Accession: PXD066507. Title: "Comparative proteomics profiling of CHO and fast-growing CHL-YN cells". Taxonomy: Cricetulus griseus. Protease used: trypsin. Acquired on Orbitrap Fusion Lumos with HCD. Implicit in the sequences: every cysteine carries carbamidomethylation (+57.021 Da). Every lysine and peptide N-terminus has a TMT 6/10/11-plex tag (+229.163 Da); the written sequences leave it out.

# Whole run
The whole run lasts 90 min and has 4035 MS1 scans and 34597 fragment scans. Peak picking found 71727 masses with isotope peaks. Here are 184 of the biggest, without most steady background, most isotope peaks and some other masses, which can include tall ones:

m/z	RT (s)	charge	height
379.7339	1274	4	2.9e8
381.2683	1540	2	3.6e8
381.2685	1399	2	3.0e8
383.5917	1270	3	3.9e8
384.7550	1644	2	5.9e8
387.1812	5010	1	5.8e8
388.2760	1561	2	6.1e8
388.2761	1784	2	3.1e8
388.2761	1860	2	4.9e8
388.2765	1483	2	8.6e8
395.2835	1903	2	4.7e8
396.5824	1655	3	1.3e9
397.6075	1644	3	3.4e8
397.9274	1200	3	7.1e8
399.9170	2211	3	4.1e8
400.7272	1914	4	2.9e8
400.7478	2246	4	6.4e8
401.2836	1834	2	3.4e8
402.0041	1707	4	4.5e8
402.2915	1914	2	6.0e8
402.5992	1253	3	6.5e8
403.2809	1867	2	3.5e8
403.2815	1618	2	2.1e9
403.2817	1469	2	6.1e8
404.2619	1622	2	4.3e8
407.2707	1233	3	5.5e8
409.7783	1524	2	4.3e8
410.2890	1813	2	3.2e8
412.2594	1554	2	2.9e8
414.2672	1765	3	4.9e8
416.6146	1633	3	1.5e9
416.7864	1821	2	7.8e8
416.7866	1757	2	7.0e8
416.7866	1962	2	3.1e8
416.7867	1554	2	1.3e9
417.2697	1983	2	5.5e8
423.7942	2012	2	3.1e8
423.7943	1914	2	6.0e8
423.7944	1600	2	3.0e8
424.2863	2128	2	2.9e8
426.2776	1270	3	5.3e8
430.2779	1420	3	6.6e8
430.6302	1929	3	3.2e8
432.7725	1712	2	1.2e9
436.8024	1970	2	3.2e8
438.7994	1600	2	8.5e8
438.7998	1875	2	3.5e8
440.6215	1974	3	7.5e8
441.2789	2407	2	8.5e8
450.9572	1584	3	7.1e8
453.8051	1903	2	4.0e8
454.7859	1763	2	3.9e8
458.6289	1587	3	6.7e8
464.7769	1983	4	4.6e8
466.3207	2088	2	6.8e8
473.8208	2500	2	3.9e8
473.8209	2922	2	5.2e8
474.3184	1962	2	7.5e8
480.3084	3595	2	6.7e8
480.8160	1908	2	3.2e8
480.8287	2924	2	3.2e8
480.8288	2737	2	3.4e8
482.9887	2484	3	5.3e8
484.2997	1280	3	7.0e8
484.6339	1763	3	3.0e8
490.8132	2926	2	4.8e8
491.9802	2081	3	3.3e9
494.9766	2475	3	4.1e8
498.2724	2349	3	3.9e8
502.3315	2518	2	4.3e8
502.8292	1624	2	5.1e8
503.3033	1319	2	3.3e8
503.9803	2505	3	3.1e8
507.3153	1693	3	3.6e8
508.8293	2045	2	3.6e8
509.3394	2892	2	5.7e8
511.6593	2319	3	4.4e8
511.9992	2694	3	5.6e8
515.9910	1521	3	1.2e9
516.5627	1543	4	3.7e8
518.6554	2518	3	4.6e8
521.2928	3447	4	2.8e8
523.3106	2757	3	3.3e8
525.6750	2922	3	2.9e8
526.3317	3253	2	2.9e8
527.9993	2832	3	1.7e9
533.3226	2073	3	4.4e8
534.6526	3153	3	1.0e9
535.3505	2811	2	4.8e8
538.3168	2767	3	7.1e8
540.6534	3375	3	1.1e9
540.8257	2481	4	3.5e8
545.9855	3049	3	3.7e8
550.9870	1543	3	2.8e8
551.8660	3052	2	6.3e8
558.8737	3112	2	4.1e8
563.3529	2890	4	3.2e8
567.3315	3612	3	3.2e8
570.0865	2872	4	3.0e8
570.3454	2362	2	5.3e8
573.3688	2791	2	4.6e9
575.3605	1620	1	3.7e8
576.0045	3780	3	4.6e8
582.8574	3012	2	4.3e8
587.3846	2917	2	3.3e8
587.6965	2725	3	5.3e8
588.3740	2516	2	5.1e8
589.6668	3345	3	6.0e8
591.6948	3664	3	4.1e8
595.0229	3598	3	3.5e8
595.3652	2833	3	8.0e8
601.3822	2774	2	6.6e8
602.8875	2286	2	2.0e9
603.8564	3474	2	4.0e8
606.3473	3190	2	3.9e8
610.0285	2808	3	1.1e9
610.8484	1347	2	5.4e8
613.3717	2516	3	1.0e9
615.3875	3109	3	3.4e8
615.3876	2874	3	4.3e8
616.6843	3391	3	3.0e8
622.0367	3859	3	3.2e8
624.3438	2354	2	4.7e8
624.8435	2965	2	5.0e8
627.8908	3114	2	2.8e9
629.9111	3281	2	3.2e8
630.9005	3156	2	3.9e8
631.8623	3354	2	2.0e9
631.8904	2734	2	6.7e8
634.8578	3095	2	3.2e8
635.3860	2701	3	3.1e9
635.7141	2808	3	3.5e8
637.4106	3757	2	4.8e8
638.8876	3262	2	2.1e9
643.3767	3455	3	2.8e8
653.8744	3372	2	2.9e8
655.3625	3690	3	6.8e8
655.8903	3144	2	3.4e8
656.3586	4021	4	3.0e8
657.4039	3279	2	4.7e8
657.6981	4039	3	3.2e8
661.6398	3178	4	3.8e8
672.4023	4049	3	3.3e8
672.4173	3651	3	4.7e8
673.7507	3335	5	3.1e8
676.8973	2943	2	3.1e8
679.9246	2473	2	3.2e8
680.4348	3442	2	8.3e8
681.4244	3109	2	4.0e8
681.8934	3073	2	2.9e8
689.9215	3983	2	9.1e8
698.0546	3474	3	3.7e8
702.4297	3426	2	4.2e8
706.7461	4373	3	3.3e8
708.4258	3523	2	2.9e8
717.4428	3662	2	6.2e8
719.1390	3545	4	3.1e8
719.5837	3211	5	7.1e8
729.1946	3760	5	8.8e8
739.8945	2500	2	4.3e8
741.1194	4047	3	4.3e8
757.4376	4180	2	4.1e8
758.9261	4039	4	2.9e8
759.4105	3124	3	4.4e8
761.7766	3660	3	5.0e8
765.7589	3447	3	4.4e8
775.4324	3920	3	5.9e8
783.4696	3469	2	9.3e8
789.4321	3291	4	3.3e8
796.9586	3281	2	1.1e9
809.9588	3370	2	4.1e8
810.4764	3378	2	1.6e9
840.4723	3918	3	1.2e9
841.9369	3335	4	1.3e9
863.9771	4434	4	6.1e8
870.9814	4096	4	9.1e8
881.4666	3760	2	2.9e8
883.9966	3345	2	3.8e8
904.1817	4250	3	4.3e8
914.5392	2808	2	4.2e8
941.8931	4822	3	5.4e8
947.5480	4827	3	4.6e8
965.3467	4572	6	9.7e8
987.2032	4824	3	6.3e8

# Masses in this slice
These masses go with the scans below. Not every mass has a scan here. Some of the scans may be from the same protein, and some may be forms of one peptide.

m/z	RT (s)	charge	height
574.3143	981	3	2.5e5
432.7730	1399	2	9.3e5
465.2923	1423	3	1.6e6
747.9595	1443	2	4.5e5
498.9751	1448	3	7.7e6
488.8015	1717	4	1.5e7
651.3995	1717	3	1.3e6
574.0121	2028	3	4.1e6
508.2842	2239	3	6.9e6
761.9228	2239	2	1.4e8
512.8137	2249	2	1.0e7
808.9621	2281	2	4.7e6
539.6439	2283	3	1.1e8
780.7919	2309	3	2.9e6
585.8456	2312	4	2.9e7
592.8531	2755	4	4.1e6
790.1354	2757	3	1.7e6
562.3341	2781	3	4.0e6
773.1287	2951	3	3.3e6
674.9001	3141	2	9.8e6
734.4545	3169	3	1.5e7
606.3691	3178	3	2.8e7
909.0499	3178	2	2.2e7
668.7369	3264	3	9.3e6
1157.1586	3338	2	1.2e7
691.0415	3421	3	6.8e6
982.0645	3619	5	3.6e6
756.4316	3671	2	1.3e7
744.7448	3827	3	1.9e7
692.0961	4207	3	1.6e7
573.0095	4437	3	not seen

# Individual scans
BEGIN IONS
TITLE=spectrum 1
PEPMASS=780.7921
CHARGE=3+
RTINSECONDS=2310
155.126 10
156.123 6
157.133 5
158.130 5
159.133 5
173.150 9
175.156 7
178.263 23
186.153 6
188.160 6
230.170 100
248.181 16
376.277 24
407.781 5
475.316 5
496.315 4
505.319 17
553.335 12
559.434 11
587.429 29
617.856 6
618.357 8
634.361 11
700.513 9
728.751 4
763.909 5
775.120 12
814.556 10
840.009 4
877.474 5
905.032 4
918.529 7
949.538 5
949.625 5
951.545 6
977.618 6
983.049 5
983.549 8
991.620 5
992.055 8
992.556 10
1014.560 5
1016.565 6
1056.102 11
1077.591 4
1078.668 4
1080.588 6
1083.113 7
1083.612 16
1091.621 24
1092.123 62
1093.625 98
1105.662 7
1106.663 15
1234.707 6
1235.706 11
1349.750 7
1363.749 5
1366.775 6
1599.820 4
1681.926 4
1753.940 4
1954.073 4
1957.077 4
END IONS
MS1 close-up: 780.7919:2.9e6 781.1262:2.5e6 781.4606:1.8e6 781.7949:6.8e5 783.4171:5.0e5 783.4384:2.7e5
Best hit: KLNYEENKEEK (confidence 99%)
Ion assignments: y1 376.277, y2 505.319, y3 634.361, y4 991.620, y4^2 496.315, y5 1105.662, y5^2 553.335, y6 1234.707, y6^2 617.856, y7 1363.749, y8^2 763.909, y10 1753.940, y10^2 877.474, b1 587.429, b2 700.513, b3 814.556, b3^2 407.781, b4 977.618, b5 1106.663, b6 1235.706, b6^2 618.357, b7 1349.750, b9^2 918.529, b10^2 983.049, a1 559.434, a4 949.625, a5 1078.668, parent-NH3^3 775.120, whole tag 230.170, b10^2 iso1 983.549

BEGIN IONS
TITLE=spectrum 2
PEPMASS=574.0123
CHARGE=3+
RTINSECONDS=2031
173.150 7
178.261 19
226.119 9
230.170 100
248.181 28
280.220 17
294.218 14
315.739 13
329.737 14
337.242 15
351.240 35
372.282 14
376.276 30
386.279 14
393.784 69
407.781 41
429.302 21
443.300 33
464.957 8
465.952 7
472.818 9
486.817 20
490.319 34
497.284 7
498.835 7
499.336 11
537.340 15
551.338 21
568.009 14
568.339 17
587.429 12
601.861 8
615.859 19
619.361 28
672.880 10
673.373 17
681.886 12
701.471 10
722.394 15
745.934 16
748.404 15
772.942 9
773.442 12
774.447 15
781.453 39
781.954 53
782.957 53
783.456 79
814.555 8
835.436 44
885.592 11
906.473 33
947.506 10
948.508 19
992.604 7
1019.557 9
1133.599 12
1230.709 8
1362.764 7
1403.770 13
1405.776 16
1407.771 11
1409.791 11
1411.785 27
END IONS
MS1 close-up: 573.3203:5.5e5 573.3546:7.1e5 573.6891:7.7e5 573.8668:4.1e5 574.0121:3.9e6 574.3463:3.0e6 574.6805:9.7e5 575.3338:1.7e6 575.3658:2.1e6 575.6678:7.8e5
Best hit: KNLASEENK (confidence 99%)
Ion assignments: y1 376.276, y2 490.319, y3 619.361, y4 748.404, y5 835.436, y6 906.473, y7 1019.557, y8 1133.599, b1 587.429, b1^2 294.218, b2 701.471, b2^2 351.240, b3 814.555, b3^2 407.781, b4 885.592, b4^2 443.300, b5^2 486.817, b6^2 551.338, b7 1230.709, b7^2 615.859, b8^2 672.880, parent-H2O^3 568.009, parent-NH3^3 568.339, whole tag 230.170

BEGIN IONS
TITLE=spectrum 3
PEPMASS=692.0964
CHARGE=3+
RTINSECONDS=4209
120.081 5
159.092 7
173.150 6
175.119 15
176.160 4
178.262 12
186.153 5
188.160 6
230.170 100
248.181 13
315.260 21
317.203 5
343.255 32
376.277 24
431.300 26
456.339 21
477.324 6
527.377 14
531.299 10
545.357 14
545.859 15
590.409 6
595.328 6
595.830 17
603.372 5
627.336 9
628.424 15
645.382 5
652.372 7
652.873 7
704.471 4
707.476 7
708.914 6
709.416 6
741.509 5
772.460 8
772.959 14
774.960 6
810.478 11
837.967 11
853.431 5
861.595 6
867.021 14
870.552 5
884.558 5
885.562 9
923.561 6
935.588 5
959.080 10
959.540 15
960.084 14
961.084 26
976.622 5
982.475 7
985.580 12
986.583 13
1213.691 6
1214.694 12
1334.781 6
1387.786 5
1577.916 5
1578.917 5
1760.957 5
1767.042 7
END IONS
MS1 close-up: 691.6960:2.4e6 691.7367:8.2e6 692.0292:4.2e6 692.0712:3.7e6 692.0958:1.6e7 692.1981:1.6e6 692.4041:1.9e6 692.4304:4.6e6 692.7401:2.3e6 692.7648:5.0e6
Best hit: ILATIEDLDQKK (confidence 99%)
Ion assignments: y1 376.277, y3 861.595, y3^2 431.300, y4 976.622, y5^2 545.357, b1 343.255, b2 456.339, b3 527.377, b4 628.424, b5 741.509, b6 870.552, b7 985.580, b9 1213.691, a1 315.260, whole tag 230.170, y5^2 iso1 545.859, b7 iso1 986.583
Looks chimeric with: SFYPEEVSSMVLTK, 3+, precursor 692.38. Ions: y2 477.324, y3 590.409, b3 627.336, b5 853.431, b6 982.475

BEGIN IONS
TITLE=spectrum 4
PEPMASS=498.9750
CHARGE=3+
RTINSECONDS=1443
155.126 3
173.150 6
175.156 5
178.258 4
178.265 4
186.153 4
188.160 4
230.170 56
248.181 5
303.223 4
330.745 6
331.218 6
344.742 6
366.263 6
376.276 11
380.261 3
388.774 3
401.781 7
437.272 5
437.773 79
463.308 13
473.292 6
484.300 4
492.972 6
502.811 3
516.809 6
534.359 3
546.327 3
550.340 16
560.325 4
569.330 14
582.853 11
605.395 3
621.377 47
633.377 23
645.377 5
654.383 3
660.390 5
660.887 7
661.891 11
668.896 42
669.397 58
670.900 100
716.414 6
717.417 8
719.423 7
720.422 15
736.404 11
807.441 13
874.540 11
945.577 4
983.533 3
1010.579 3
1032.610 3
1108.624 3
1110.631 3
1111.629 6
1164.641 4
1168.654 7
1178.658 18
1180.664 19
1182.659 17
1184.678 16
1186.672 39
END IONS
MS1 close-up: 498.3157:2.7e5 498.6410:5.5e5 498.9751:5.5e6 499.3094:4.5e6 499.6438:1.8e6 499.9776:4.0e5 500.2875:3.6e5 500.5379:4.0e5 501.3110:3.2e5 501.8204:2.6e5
Best hit: TKADASSK (confidence 99%)
Ion assignments: y1 376.276, y2 463.308, y3 550.340, y4 621.377, y5 736.404, y6 807.441, y7^2 582.853, b1 331.218, b2^2 344.742, b3^2 380.261, b4 874.540, b4^2 437.773, b5 945.577, b5^2 473.292, b6 1032.610, b6^2 516.809, b7^2 560.325, a1 303.223, parent-H2O^3 492.972, whole tag 230.170

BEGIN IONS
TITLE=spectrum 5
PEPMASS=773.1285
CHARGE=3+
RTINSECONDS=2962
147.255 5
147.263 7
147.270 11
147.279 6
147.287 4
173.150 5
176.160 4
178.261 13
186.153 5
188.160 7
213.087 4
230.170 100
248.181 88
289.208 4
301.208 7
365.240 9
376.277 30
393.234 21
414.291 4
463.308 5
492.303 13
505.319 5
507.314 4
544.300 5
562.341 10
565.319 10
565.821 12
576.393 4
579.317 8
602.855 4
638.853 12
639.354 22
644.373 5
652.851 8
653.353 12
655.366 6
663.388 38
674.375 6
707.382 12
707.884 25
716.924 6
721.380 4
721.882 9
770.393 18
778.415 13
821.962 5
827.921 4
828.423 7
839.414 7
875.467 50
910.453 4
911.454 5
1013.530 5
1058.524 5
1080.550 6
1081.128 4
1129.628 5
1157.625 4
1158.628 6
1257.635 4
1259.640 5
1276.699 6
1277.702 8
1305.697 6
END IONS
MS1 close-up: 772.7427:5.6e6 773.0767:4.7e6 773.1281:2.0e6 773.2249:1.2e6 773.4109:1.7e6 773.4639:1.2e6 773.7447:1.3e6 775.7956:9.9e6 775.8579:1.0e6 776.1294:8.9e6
Best hit: ALAENSGVKANEVISK (confidence 90%)
Ion assignments: y1 376.277, y2 463.308, y3 576.393, b1 301.208, b2 414.291, b12^2 821.962, whole tag 230.170

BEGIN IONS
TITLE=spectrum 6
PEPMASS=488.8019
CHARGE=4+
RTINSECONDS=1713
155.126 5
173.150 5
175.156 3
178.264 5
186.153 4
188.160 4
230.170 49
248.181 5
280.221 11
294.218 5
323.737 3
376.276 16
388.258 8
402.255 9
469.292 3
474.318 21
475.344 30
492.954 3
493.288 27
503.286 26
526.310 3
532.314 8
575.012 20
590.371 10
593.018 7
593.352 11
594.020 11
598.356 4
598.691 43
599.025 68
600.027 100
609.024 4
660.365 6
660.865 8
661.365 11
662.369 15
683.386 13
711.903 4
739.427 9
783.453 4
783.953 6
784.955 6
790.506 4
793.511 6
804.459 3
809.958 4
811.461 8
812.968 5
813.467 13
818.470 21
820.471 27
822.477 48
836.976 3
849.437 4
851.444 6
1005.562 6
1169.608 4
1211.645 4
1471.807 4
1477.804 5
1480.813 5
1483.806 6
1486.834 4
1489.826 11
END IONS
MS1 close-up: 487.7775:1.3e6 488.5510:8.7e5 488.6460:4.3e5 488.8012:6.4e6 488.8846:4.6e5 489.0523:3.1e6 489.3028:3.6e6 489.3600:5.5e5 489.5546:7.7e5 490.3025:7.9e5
Best hit: KSESDKDVK (confidence 99%)
Ion assignments: y1 376.276, y2 475.344, y3 590.371, y4^2 474.318, y8^2 683.386, b1^2 294.218, b3^2 402.255, b5 1005.562, b5^2 503.286, b7^2 739.427, b7^3 493.288, b8^3 526.310, whole tag 230.170

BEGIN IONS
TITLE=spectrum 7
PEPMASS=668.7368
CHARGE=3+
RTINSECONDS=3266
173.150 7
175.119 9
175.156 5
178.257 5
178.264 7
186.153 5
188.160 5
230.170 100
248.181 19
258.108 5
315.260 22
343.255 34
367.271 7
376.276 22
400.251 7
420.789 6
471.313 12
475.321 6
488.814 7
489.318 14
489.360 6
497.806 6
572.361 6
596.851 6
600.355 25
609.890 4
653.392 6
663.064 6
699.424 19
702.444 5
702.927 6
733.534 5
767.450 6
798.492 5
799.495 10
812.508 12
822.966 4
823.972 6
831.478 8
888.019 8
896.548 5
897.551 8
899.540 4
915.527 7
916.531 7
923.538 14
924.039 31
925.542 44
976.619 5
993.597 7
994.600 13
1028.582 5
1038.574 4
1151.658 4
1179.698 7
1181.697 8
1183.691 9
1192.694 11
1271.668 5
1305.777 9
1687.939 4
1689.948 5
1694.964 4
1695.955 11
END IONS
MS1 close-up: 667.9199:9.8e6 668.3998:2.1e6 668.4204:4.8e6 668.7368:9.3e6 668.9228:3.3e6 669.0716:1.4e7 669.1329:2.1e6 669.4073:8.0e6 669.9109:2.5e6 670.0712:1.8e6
Best hit: LQEVLSENEKK (confidence 99%)
Ion assignments: y1 376.276, y2 733.534, y2^2 367.271, y4 976.619, y4^2 488.814, y6 1192.694, y6^2 596.851, y7 1305.777, y7^2 653.392, y8^2 702.927, y9^2 767.450, y10^2 831.478, b1 343.255, b2 471.313, b3 600.355, b4 699.424, b5 812.508, b6 899.540, b7 1028.582, b9 1271.668, y10-NH3^2 822.966, a1 315.260, a3 572.361, parent-NH3^3 663.064, whole tag 230.170

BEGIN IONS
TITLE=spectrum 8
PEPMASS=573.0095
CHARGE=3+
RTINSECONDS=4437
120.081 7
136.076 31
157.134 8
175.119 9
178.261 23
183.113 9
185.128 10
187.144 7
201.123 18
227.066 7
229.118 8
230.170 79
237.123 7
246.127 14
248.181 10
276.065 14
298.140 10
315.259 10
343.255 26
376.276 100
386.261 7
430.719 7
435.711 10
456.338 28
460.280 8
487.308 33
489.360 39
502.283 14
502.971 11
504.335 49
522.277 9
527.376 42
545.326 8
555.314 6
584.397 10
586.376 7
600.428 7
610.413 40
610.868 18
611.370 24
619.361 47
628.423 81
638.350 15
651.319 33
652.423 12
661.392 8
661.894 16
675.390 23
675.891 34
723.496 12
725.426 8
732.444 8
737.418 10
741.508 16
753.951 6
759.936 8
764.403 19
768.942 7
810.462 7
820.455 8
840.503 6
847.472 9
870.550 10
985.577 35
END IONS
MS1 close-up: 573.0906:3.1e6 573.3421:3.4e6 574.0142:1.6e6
Compared with scan 3, the neutral mass is about 357.26 Da lighter. Recurring here: that scan's b1, b2, b3, b4, b5, b6, b7 and y1. Moved by the same mass: that scan's y3 to 504.335 (y2 here), y4 to 619.361 (y3 here).
Best hit: ILATIEDLDQK (confidence 99%)
Ion assignments: y1 376.276, y2 504.335, y3 619.361, y4 732.444, y5 847.472, b1 343.255, b2 456.338, b3 527.376, b4 628.423, b5 741.508, b6 870.550, b7 985.577, y2-NH3 487.308, b4-H2O 610.413, b5-H2O 723.496, a1 315.259, a4 600.428, int. LA-CO 157.134, int. LA 185.128, int. DL-CO 201.123, int. DL 229.118, whole tag 230.170

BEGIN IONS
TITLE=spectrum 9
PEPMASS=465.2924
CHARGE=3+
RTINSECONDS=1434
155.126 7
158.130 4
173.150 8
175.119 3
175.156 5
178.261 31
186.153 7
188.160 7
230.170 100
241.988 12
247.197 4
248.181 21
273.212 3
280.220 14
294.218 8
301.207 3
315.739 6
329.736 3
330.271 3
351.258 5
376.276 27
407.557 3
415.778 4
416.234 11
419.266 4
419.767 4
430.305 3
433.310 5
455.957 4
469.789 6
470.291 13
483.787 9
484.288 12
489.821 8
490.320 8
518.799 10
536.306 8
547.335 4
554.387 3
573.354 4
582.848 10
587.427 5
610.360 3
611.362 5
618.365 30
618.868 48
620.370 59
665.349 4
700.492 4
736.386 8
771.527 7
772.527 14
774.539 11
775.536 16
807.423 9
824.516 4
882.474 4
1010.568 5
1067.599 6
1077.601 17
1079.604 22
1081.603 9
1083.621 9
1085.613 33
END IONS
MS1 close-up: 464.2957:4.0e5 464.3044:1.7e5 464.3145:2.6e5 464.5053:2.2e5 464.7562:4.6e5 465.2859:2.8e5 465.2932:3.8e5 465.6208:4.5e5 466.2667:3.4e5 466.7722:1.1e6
Best hit: ADASSKK (confidence 80%); ADKSTGK (confidence 5%)
Ion assignments under the best match: y1 376.276, y5^2 489.821, y6^2 547.335, b1 301.207, b2 416.234, a1 273.212, whole tag 230.170, y5^2 iso1 490.320

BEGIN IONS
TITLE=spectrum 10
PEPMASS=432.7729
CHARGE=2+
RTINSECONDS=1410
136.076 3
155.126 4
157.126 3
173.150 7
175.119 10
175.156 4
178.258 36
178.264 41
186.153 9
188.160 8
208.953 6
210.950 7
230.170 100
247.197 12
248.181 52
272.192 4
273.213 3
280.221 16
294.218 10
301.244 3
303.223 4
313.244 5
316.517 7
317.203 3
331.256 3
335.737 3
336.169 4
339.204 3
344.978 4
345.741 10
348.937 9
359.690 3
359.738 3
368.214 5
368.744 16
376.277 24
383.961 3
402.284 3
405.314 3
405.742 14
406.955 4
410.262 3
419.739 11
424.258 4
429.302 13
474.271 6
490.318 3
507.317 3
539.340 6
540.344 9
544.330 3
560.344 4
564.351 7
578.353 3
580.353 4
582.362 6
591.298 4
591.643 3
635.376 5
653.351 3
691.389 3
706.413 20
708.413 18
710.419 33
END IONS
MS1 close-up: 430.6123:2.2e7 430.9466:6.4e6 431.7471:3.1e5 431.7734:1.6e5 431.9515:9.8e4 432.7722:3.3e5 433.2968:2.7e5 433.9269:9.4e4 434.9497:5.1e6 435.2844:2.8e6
Best hit: not identified

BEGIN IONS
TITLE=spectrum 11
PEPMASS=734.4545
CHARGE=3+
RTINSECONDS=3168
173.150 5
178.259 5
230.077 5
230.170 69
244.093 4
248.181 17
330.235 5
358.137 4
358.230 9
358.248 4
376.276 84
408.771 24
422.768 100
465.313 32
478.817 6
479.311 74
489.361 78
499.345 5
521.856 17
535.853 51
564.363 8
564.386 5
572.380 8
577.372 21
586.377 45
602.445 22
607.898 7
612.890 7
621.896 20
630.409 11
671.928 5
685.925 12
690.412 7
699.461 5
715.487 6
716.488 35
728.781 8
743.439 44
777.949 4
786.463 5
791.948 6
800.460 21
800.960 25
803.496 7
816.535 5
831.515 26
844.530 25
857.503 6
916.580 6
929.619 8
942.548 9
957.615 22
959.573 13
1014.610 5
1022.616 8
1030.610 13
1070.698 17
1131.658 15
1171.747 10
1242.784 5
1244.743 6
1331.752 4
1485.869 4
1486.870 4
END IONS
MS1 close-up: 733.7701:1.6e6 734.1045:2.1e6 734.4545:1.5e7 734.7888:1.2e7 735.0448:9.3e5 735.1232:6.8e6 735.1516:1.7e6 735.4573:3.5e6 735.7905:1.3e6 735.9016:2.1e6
Best hit: QKEIITAQDNIIK (confidence 99%)
Ion assignments: y1 376.276, y2 489.361, y3 602.445, y4 716.488, y5 831.515, y6 959.573, y7 1030.610, y8 1131.658, y9 1244.743, y11 1486.870, b1 358.230, b2 715.487, b2^2 358.248, b3 844.530, b3^2 422.768, b4 957.615, b4^2 479.311, b5 1070.698, b5^2 535.853, b6 1171.747, b6^2 586.377, b7 1242.784, b7^2 621.896, b8^2 685.925, b9 1485.869, b9^2 743.439, b10^2 800.460, y4-NH3 699.461, y6-NH3 942.548, b6-H2O^2 577.372, b7-H2O^2 612.890, b10-NH3^2 791.948, a1 330.235, a3 816.535, a4 929.619, parent-NH3^3 728.781, int. DN 230.077, int. QD 244.093, int. QDN 358.137, whole tag 230.170, b10^2 iso1 800.960

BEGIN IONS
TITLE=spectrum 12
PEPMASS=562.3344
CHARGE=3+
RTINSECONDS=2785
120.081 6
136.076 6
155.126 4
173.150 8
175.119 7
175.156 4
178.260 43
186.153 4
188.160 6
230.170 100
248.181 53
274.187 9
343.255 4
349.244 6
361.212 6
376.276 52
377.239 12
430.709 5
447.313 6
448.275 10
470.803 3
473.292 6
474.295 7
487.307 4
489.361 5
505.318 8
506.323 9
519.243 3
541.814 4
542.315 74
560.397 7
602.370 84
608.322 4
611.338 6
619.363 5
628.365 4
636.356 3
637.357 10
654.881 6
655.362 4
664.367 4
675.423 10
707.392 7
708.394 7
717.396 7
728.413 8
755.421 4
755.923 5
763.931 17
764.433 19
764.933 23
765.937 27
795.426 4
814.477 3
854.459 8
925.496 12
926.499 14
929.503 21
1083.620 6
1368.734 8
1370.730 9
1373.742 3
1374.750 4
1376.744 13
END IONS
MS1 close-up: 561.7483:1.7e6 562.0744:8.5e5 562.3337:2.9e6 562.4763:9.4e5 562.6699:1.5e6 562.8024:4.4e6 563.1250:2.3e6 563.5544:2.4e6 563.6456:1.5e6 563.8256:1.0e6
Best hit: FAYKDPEK (confidence 99%)
Ion assignments: y1 376.276, y2 505.318, y3 602.370, y4 717.396, y6^2 619.363, y7^2 654.881, b1 377.239, b2 448.275, b3 611.338, b5 1083.620, b5^2 542.315, b7^2 655.362, y2-H2O 487.307, a1 349.244, int. YKD 636.356, int. AYKD 707.392, immonium F 120.081, immonium Y 136.076, whole tag 230.170

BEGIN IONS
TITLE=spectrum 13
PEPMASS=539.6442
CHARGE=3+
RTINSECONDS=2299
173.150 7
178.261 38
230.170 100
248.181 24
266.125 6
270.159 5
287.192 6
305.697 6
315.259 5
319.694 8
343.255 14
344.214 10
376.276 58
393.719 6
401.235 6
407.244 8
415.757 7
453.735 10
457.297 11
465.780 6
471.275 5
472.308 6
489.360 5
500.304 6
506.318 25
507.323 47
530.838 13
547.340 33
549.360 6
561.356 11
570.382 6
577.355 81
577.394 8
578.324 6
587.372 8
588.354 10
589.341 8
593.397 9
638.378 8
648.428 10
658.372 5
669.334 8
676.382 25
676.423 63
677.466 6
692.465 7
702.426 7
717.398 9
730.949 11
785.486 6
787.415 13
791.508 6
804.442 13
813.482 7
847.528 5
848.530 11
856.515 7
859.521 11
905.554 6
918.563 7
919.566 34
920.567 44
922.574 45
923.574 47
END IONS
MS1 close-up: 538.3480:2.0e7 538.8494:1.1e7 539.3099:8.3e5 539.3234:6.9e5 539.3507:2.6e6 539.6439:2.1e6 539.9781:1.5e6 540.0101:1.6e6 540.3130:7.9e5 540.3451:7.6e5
Best hit: LYAVHQEGNK (confidence 99%)
Ion assignments: y1 376.276, y3 547.340, y4 676.382, y5 804.442, b1 343.255, b2 506.318, b3 577.355, b4 676.423, b5 813.482, b5^2 407.244, b6^2 471.275, y2-H2O 472.308, y4-H2O 658.372, y5-NH3 787.415, y5-H2O^2 393.719, a1 315.259, a3 549.360, a4 648.428, a5 785.486, whole tag 230.170

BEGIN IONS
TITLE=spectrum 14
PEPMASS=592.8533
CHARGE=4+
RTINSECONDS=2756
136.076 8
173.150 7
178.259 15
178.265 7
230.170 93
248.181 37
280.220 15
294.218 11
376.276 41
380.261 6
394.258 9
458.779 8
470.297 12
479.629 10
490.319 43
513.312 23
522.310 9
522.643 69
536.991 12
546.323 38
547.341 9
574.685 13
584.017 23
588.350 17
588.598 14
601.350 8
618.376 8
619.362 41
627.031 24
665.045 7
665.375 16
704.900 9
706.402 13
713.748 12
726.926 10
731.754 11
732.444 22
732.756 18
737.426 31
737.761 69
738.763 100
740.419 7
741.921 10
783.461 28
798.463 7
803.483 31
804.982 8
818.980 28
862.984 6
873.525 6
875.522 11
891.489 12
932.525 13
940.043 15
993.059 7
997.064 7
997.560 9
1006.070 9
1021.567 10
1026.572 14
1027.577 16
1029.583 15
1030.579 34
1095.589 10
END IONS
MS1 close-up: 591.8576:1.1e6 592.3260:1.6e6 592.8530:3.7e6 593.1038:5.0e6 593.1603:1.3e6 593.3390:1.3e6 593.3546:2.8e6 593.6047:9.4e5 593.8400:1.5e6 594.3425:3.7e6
Best hit: KAEEKYEALENK (confidence 99%)
Ion assignments: y1 376.276, y2 490.319, y3 619.362, y4 732.444, y5 803.483, y6 932.525, y7 1095.589, y8^2 726.926, y11^2 891.489, b1^2 294.218, b3^2 394.258, b4^2 458.779, b6^3 479.629, b7^2 783.461, b7^3 522.643, b8^2 818.980, b8^3 546.323, b9^2 875.522, b9^3 584.017, b10^2 940.043, b10^3 627.031, b11^2 997.064, b11^3 665.045, y3-H2O 601.350, parent-H2O^4 588.350, parent-NH3^4 588.598, immonium Y 136.076, whole tag 230.170, b11^2 iso1 997.560

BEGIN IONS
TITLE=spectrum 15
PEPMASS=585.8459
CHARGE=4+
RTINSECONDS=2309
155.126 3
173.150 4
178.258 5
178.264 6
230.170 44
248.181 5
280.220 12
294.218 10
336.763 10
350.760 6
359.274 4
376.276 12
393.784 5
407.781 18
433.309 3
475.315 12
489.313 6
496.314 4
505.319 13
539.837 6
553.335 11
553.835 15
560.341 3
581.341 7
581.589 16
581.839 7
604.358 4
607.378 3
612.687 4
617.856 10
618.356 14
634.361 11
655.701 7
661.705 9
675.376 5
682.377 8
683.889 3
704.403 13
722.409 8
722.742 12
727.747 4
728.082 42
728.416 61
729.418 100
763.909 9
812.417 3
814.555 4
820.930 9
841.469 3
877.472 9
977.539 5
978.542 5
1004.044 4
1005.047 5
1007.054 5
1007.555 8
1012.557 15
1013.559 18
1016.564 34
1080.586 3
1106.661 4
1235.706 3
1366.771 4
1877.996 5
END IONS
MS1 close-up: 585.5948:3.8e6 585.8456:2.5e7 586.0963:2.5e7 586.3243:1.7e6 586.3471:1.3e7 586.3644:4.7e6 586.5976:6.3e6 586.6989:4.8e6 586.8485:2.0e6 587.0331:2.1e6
Same neutral mass as scan 1, in a different charge state and at about the same time. The peaks in common include that scan's y1, y2, y3, y4^2, y5^2, y6^2, y8^2 and y10^2.
Best hit: KLNYEENKEEK (confidence 99%)
Ion assignments: y1 376.276, y2 505.319, y3 634.361, y4^2 496.314, y5^2 553.335, y6^2 617.856, y7^2 682.377, y8^2 763.909, y9^2 820.930, y10^2 877.472, b1^2 294.218, b2^2 350.760, b3 814.555, b3^2 407.781, b4^2 489.313, b5 1106.661, b5^2 553.835, b6 1235.706, b6^2 618.356, b7^2 675.376, b9^3 612.687, b10^3 655.701, y9-NH3^2 812.417, parent-H2O^4 581.341, parent-NH3^4 581.589, whole tag 230.170, parent-NH3^4 iso1 581.839

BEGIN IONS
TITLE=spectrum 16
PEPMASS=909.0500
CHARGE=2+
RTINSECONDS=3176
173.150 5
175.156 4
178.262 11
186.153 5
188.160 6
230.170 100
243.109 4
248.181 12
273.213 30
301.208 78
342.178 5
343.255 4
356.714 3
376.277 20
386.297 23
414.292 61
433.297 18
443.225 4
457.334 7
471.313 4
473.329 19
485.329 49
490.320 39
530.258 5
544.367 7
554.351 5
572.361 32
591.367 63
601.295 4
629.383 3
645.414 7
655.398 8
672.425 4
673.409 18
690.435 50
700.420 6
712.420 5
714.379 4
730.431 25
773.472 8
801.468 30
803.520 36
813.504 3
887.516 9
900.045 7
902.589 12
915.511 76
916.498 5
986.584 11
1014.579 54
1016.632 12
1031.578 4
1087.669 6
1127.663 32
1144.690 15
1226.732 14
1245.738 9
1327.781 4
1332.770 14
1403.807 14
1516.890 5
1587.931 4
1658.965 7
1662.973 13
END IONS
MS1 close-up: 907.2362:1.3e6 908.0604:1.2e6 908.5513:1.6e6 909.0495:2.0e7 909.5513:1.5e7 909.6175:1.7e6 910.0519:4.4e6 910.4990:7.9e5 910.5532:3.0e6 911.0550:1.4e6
Best hit: AIASTGANVIVTGGK (confidence 99%)
Ion assignments: y1 376.277, y2 433.297, y3 490.320, y4 591.367, y5 690.435, y6 803.520, y7 902.589, y8 1016.632, y9 1087.669, y10 1144.690, y11 1245.738, y12 1332.770, y13 1403.807, y14 1516.890, b1 301.208, b2 414.292, b3 485.329, b4 572.361, b5 673.409, b6 730.431, b7 801.468, b8 915.511, b9 1014.579, b10 1127.663, b11 1226.732, b12 1327.781, y5-H2O 672.425, b4-H2O 554.351, b5-H2O 655.398, b6-H2O 712.420, a1 273.213, a2 386.297, a3 457.334, a4 544.367, a5 645.414, a7 773.472, a8 887.516, a9 986.584, parent-H2O^2 900.045, int. GAN 243.109, int. GANV 342.178, whole tag 230.170

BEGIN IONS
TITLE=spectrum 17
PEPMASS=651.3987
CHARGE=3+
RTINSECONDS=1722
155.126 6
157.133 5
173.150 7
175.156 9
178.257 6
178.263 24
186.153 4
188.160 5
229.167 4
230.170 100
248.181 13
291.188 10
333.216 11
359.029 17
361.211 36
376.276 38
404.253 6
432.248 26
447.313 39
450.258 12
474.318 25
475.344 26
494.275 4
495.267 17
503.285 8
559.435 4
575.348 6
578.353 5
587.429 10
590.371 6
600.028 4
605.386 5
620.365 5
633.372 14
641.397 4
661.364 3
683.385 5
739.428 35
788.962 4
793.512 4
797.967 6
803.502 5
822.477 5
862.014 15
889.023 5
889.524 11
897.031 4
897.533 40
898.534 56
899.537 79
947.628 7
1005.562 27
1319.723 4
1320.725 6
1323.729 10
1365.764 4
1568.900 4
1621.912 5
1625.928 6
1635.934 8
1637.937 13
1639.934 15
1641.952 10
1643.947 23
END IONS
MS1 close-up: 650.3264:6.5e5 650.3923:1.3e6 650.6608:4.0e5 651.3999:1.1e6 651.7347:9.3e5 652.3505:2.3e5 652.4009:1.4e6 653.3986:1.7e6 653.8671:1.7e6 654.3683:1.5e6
Same neutral mass as scan 6, at another charge and at about the same time. Shared peaks include scan 6's b5, b5^2, b7^2, y1, y2, y3, y4^2 and y8^2.
Best hit: KSESDKDVK (confidence 99%)
Ion assignments: y1 376.276, y2 475.344, y3 590.371, y4 947.628, y4^2 474.318, y6^2 575.348, y8 1365.764, y8^2 683.385, b1 587.429, b3 803.502, b5 1005.562, b5^2 503.285, b7^2 739.428, b8^2 788.962, b5-H2O^2 494.275, a1 559.435, whole tag 230.170

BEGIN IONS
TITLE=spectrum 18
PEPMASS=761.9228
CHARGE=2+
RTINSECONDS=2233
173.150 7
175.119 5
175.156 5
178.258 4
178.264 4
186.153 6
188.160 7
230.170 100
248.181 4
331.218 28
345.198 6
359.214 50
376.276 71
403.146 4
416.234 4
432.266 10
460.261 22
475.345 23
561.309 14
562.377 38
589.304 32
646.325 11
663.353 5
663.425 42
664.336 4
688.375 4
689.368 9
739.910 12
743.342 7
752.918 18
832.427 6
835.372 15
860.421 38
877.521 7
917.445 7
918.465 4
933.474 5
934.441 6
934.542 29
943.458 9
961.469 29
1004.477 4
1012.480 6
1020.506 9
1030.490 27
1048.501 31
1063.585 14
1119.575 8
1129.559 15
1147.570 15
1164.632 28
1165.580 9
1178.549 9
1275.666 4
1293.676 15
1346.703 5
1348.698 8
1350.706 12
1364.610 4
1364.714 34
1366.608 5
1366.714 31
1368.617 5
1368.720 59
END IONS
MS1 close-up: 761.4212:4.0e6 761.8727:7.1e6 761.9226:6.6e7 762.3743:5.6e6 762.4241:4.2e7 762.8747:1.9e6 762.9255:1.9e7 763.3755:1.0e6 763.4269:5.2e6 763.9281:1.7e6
Best hit: ETEGDVTSVK (confidence 99%)
Ion assignments: y1 376.276, y2 475.345, y3 562.377, y4 663.425, y6 877.521, y7 934.542, y8 1063.585, y9 1164.632, b1 359.214, b2 460.261, b3 589.304, b4 646.325, b6 860.421, b7 961.469, b8 1048.501, b9 1147.570, b5-H2O 743.342, b7-H2O 943.458, b8-H2O 1030.490, b9-H2O 1129.559, a1 331.218, a2 432.266, a3 561.309, a6 832.427, a7 933.474, a8 1020.506, a9 1119.575, parent-H2O^2 752.918, int. TEGD 403.146, whole tag 230.170

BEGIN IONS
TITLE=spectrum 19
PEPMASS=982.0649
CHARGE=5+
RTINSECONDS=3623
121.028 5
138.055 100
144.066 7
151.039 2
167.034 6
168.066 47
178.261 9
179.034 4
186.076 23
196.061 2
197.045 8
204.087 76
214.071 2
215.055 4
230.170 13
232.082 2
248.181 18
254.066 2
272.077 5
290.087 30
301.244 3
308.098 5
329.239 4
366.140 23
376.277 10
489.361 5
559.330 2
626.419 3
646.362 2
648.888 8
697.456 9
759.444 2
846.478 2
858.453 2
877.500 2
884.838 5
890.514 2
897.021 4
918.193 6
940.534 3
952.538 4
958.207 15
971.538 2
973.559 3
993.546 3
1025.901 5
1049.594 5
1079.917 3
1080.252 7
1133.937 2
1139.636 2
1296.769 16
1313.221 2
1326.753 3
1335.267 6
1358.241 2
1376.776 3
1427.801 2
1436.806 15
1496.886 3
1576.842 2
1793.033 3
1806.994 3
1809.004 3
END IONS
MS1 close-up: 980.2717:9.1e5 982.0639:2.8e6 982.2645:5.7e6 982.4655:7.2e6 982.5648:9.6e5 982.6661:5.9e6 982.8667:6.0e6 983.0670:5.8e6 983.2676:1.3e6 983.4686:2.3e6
Best hit: unknown

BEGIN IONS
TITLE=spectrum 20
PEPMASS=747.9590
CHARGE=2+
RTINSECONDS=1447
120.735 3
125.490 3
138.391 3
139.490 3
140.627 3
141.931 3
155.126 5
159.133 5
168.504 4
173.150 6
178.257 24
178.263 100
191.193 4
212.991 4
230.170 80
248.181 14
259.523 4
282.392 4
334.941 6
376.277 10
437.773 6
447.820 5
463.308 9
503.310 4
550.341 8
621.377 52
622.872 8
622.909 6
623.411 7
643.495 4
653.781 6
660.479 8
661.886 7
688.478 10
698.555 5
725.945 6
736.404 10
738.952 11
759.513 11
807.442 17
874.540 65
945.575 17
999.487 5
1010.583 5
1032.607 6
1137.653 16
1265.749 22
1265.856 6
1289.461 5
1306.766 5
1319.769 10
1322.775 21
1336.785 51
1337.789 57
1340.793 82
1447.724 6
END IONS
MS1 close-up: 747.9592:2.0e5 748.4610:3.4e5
Same neutral mass as scan 4, in a different charge state and at about the same time. Recurring here: that scan's b5, b6, y1, y2, y3, y4, y5 and y6.
Best hit: TKADASSK (confidence 99%)
Ion assignments: y1 376.277, y2 463.308, y3 550.341, y4 621.377, y5 736.404, y6 807.442, b2 688.478, b3 759.513, b4 874.540, b4^2 437.773, b5 945.575, b6 1032.607, a2 660.479, parent-H2O^2 738.952, whole tag 230.170

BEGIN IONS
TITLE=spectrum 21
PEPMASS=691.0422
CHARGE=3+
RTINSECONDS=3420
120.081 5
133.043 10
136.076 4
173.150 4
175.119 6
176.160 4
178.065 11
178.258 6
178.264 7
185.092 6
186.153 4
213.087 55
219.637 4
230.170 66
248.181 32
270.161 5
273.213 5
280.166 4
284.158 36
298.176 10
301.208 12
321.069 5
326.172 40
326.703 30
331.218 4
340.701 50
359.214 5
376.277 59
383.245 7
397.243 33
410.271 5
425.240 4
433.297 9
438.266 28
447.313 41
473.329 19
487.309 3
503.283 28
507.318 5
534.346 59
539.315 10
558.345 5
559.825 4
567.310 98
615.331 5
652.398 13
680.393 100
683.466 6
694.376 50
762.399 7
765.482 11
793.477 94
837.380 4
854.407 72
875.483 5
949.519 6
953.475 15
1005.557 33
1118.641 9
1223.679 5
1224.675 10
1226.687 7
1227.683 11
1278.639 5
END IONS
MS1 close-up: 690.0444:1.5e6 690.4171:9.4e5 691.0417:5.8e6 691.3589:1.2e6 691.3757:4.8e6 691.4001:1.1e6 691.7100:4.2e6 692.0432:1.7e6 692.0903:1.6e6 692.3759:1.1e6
Best hit: AHEILPDLVCCSAK (confidence 99%)
Ion assignments: y1 376.277, y2 447.313, y3 534.346, y4 694.376, y5 854.407, y6 953.475, y9 1278.639, b1 301.208, b2 438.266, b2^2 219.637, b3 567.310, b3^2 284.158, b4 680.393, b4^2 340.701, b5 793.477, b5^2 397.243, b7 1005.557, b7^2 503.283, b8 1118.641, b8^2 559.825, y5-NH3 837.380, a1 273.213, a2 410.271, a3 539.315, a4 652.398, a5 765.482, int. PD-CO 185.092, int. PD 213.087, int. CC 321.069, int. LPD 326.172, int. PDLV 425.240, immonium C(cam) 133.043, whole tag 230.170

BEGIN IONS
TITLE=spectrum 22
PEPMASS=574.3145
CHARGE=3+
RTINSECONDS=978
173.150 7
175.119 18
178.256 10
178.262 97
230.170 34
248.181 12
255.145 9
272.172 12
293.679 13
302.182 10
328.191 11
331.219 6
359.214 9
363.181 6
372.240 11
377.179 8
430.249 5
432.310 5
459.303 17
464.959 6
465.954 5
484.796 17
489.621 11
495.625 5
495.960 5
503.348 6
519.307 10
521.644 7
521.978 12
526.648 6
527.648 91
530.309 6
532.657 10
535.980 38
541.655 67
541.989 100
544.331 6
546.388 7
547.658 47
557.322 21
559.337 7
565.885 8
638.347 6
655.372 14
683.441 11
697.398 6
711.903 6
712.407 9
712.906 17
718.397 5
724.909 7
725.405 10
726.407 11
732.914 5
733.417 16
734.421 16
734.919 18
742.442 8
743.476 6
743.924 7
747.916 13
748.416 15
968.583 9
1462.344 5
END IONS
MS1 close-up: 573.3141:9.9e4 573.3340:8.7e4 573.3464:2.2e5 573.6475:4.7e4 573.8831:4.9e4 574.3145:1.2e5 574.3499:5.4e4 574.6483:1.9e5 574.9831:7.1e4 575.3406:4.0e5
Best hit: no peptide assigned

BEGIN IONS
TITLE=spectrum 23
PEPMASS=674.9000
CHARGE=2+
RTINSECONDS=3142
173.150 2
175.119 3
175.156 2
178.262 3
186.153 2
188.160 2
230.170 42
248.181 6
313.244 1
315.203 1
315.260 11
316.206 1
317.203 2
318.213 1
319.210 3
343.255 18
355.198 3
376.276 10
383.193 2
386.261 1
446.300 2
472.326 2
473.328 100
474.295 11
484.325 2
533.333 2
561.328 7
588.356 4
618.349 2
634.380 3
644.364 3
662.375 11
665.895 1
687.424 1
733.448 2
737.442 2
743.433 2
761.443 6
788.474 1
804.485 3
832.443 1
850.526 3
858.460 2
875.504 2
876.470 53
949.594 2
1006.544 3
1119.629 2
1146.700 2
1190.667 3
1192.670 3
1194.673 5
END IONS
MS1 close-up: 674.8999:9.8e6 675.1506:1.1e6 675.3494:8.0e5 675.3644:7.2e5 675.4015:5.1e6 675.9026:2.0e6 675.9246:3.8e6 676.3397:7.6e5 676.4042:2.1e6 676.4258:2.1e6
Best hit: LMSTVDPK (confidence 99%)
Ion assignments: y1 376.276, y2 473.328, y3 588.356, y4 687.424, y5 788.474, y6 875.504, y7 1006.544, b1 343.255, b2 474.295, b3 561.328, b4 662.375, b5 761.443, b6 876.470, b4-H2O 644.364, b5-H2O 743.433, b6-H2O 858.460, a1 315.260, a2 446.300, a3 533.333, a4 634.380, a5 733.448, parent-H2O^2 665.895, whole tag 230.170

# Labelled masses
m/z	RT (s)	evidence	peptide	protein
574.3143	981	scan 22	unknown	-
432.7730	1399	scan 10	unknown	-
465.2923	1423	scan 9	ADASSKK (uncertain)	Smc2, if the peptide is right
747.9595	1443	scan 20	TKADASSK	Smc2
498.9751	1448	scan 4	TKADASSK	Smc2
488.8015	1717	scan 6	KSESDKDVK	Srsf11
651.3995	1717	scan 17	KSESDKDVK	Srsf11
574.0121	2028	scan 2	KNLASEENK	Smc2
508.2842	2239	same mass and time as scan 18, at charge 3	ETEGDVTSVK	Cct8
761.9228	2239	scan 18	ETEGDVTSVK	Cct8
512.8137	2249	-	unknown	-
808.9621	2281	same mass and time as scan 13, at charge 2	LYAVHQEGNK	Cct8
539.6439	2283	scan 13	LYAVHQEGNK	Cct8
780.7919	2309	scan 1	KLNYEENKEEK	Smc2
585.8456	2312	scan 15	KLNYEENKEEK	Smc2
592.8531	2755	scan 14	KAEEKYEALENK	Smc2
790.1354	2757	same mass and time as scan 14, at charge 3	KAEEKYEALENK	Smc2
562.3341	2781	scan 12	FAYKDPEK	Smc2
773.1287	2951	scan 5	ALAENSGVKANEVISK	Cct8
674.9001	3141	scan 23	LMSTVDPK	Srsf11
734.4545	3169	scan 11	QKEIITAQDNIIK	Smc2
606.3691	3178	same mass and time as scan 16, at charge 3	AIASTGANVIVTGGK	Cct8
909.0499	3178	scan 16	AIASTGANVIVTGGK	Cct8
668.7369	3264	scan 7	LQEVLSENEKK	Smc2
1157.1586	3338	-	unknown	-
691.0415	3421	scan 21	AHEILPDLVCCSAK	Cct8
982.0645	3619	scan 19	unknown	-
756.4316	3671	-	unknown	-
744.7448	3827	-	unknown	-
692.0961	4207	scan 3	ILATIEDLDQKK	Smc2
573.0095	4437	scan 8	ILATIEDLDQK	Smc2

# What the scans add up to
- Scans 1, 2, 3, 4, 7, 8, 11, 12, 14, 15 and 20: 9 peptides of Structural maintenance of chromosomes protein (Smc2, A0A9J7JAN7). These scans cover residues 263-273, 322-330, 467-477, 508-515, 768-779, 803-810, 878-890 and 1015-1026 of its 1191 residues. Scan 9 may belong here too.
- Scans 5, 13, 16, 18 and 21: 5 peptides of T-complex protein 1 subunit theta (Cct8, A0A8C2QC84). These scans cover residues 139-152, 226-235, 282-296 and 451-476 of its 548 residues.
- Scans 6, 17 and 23: 2 peptides of Serine/arginine-rich splicing factor 11 isoform X6 (Srsf11, A0A9J7J663). These scans cover residues 218-225 and 446-454 of its 518 residues.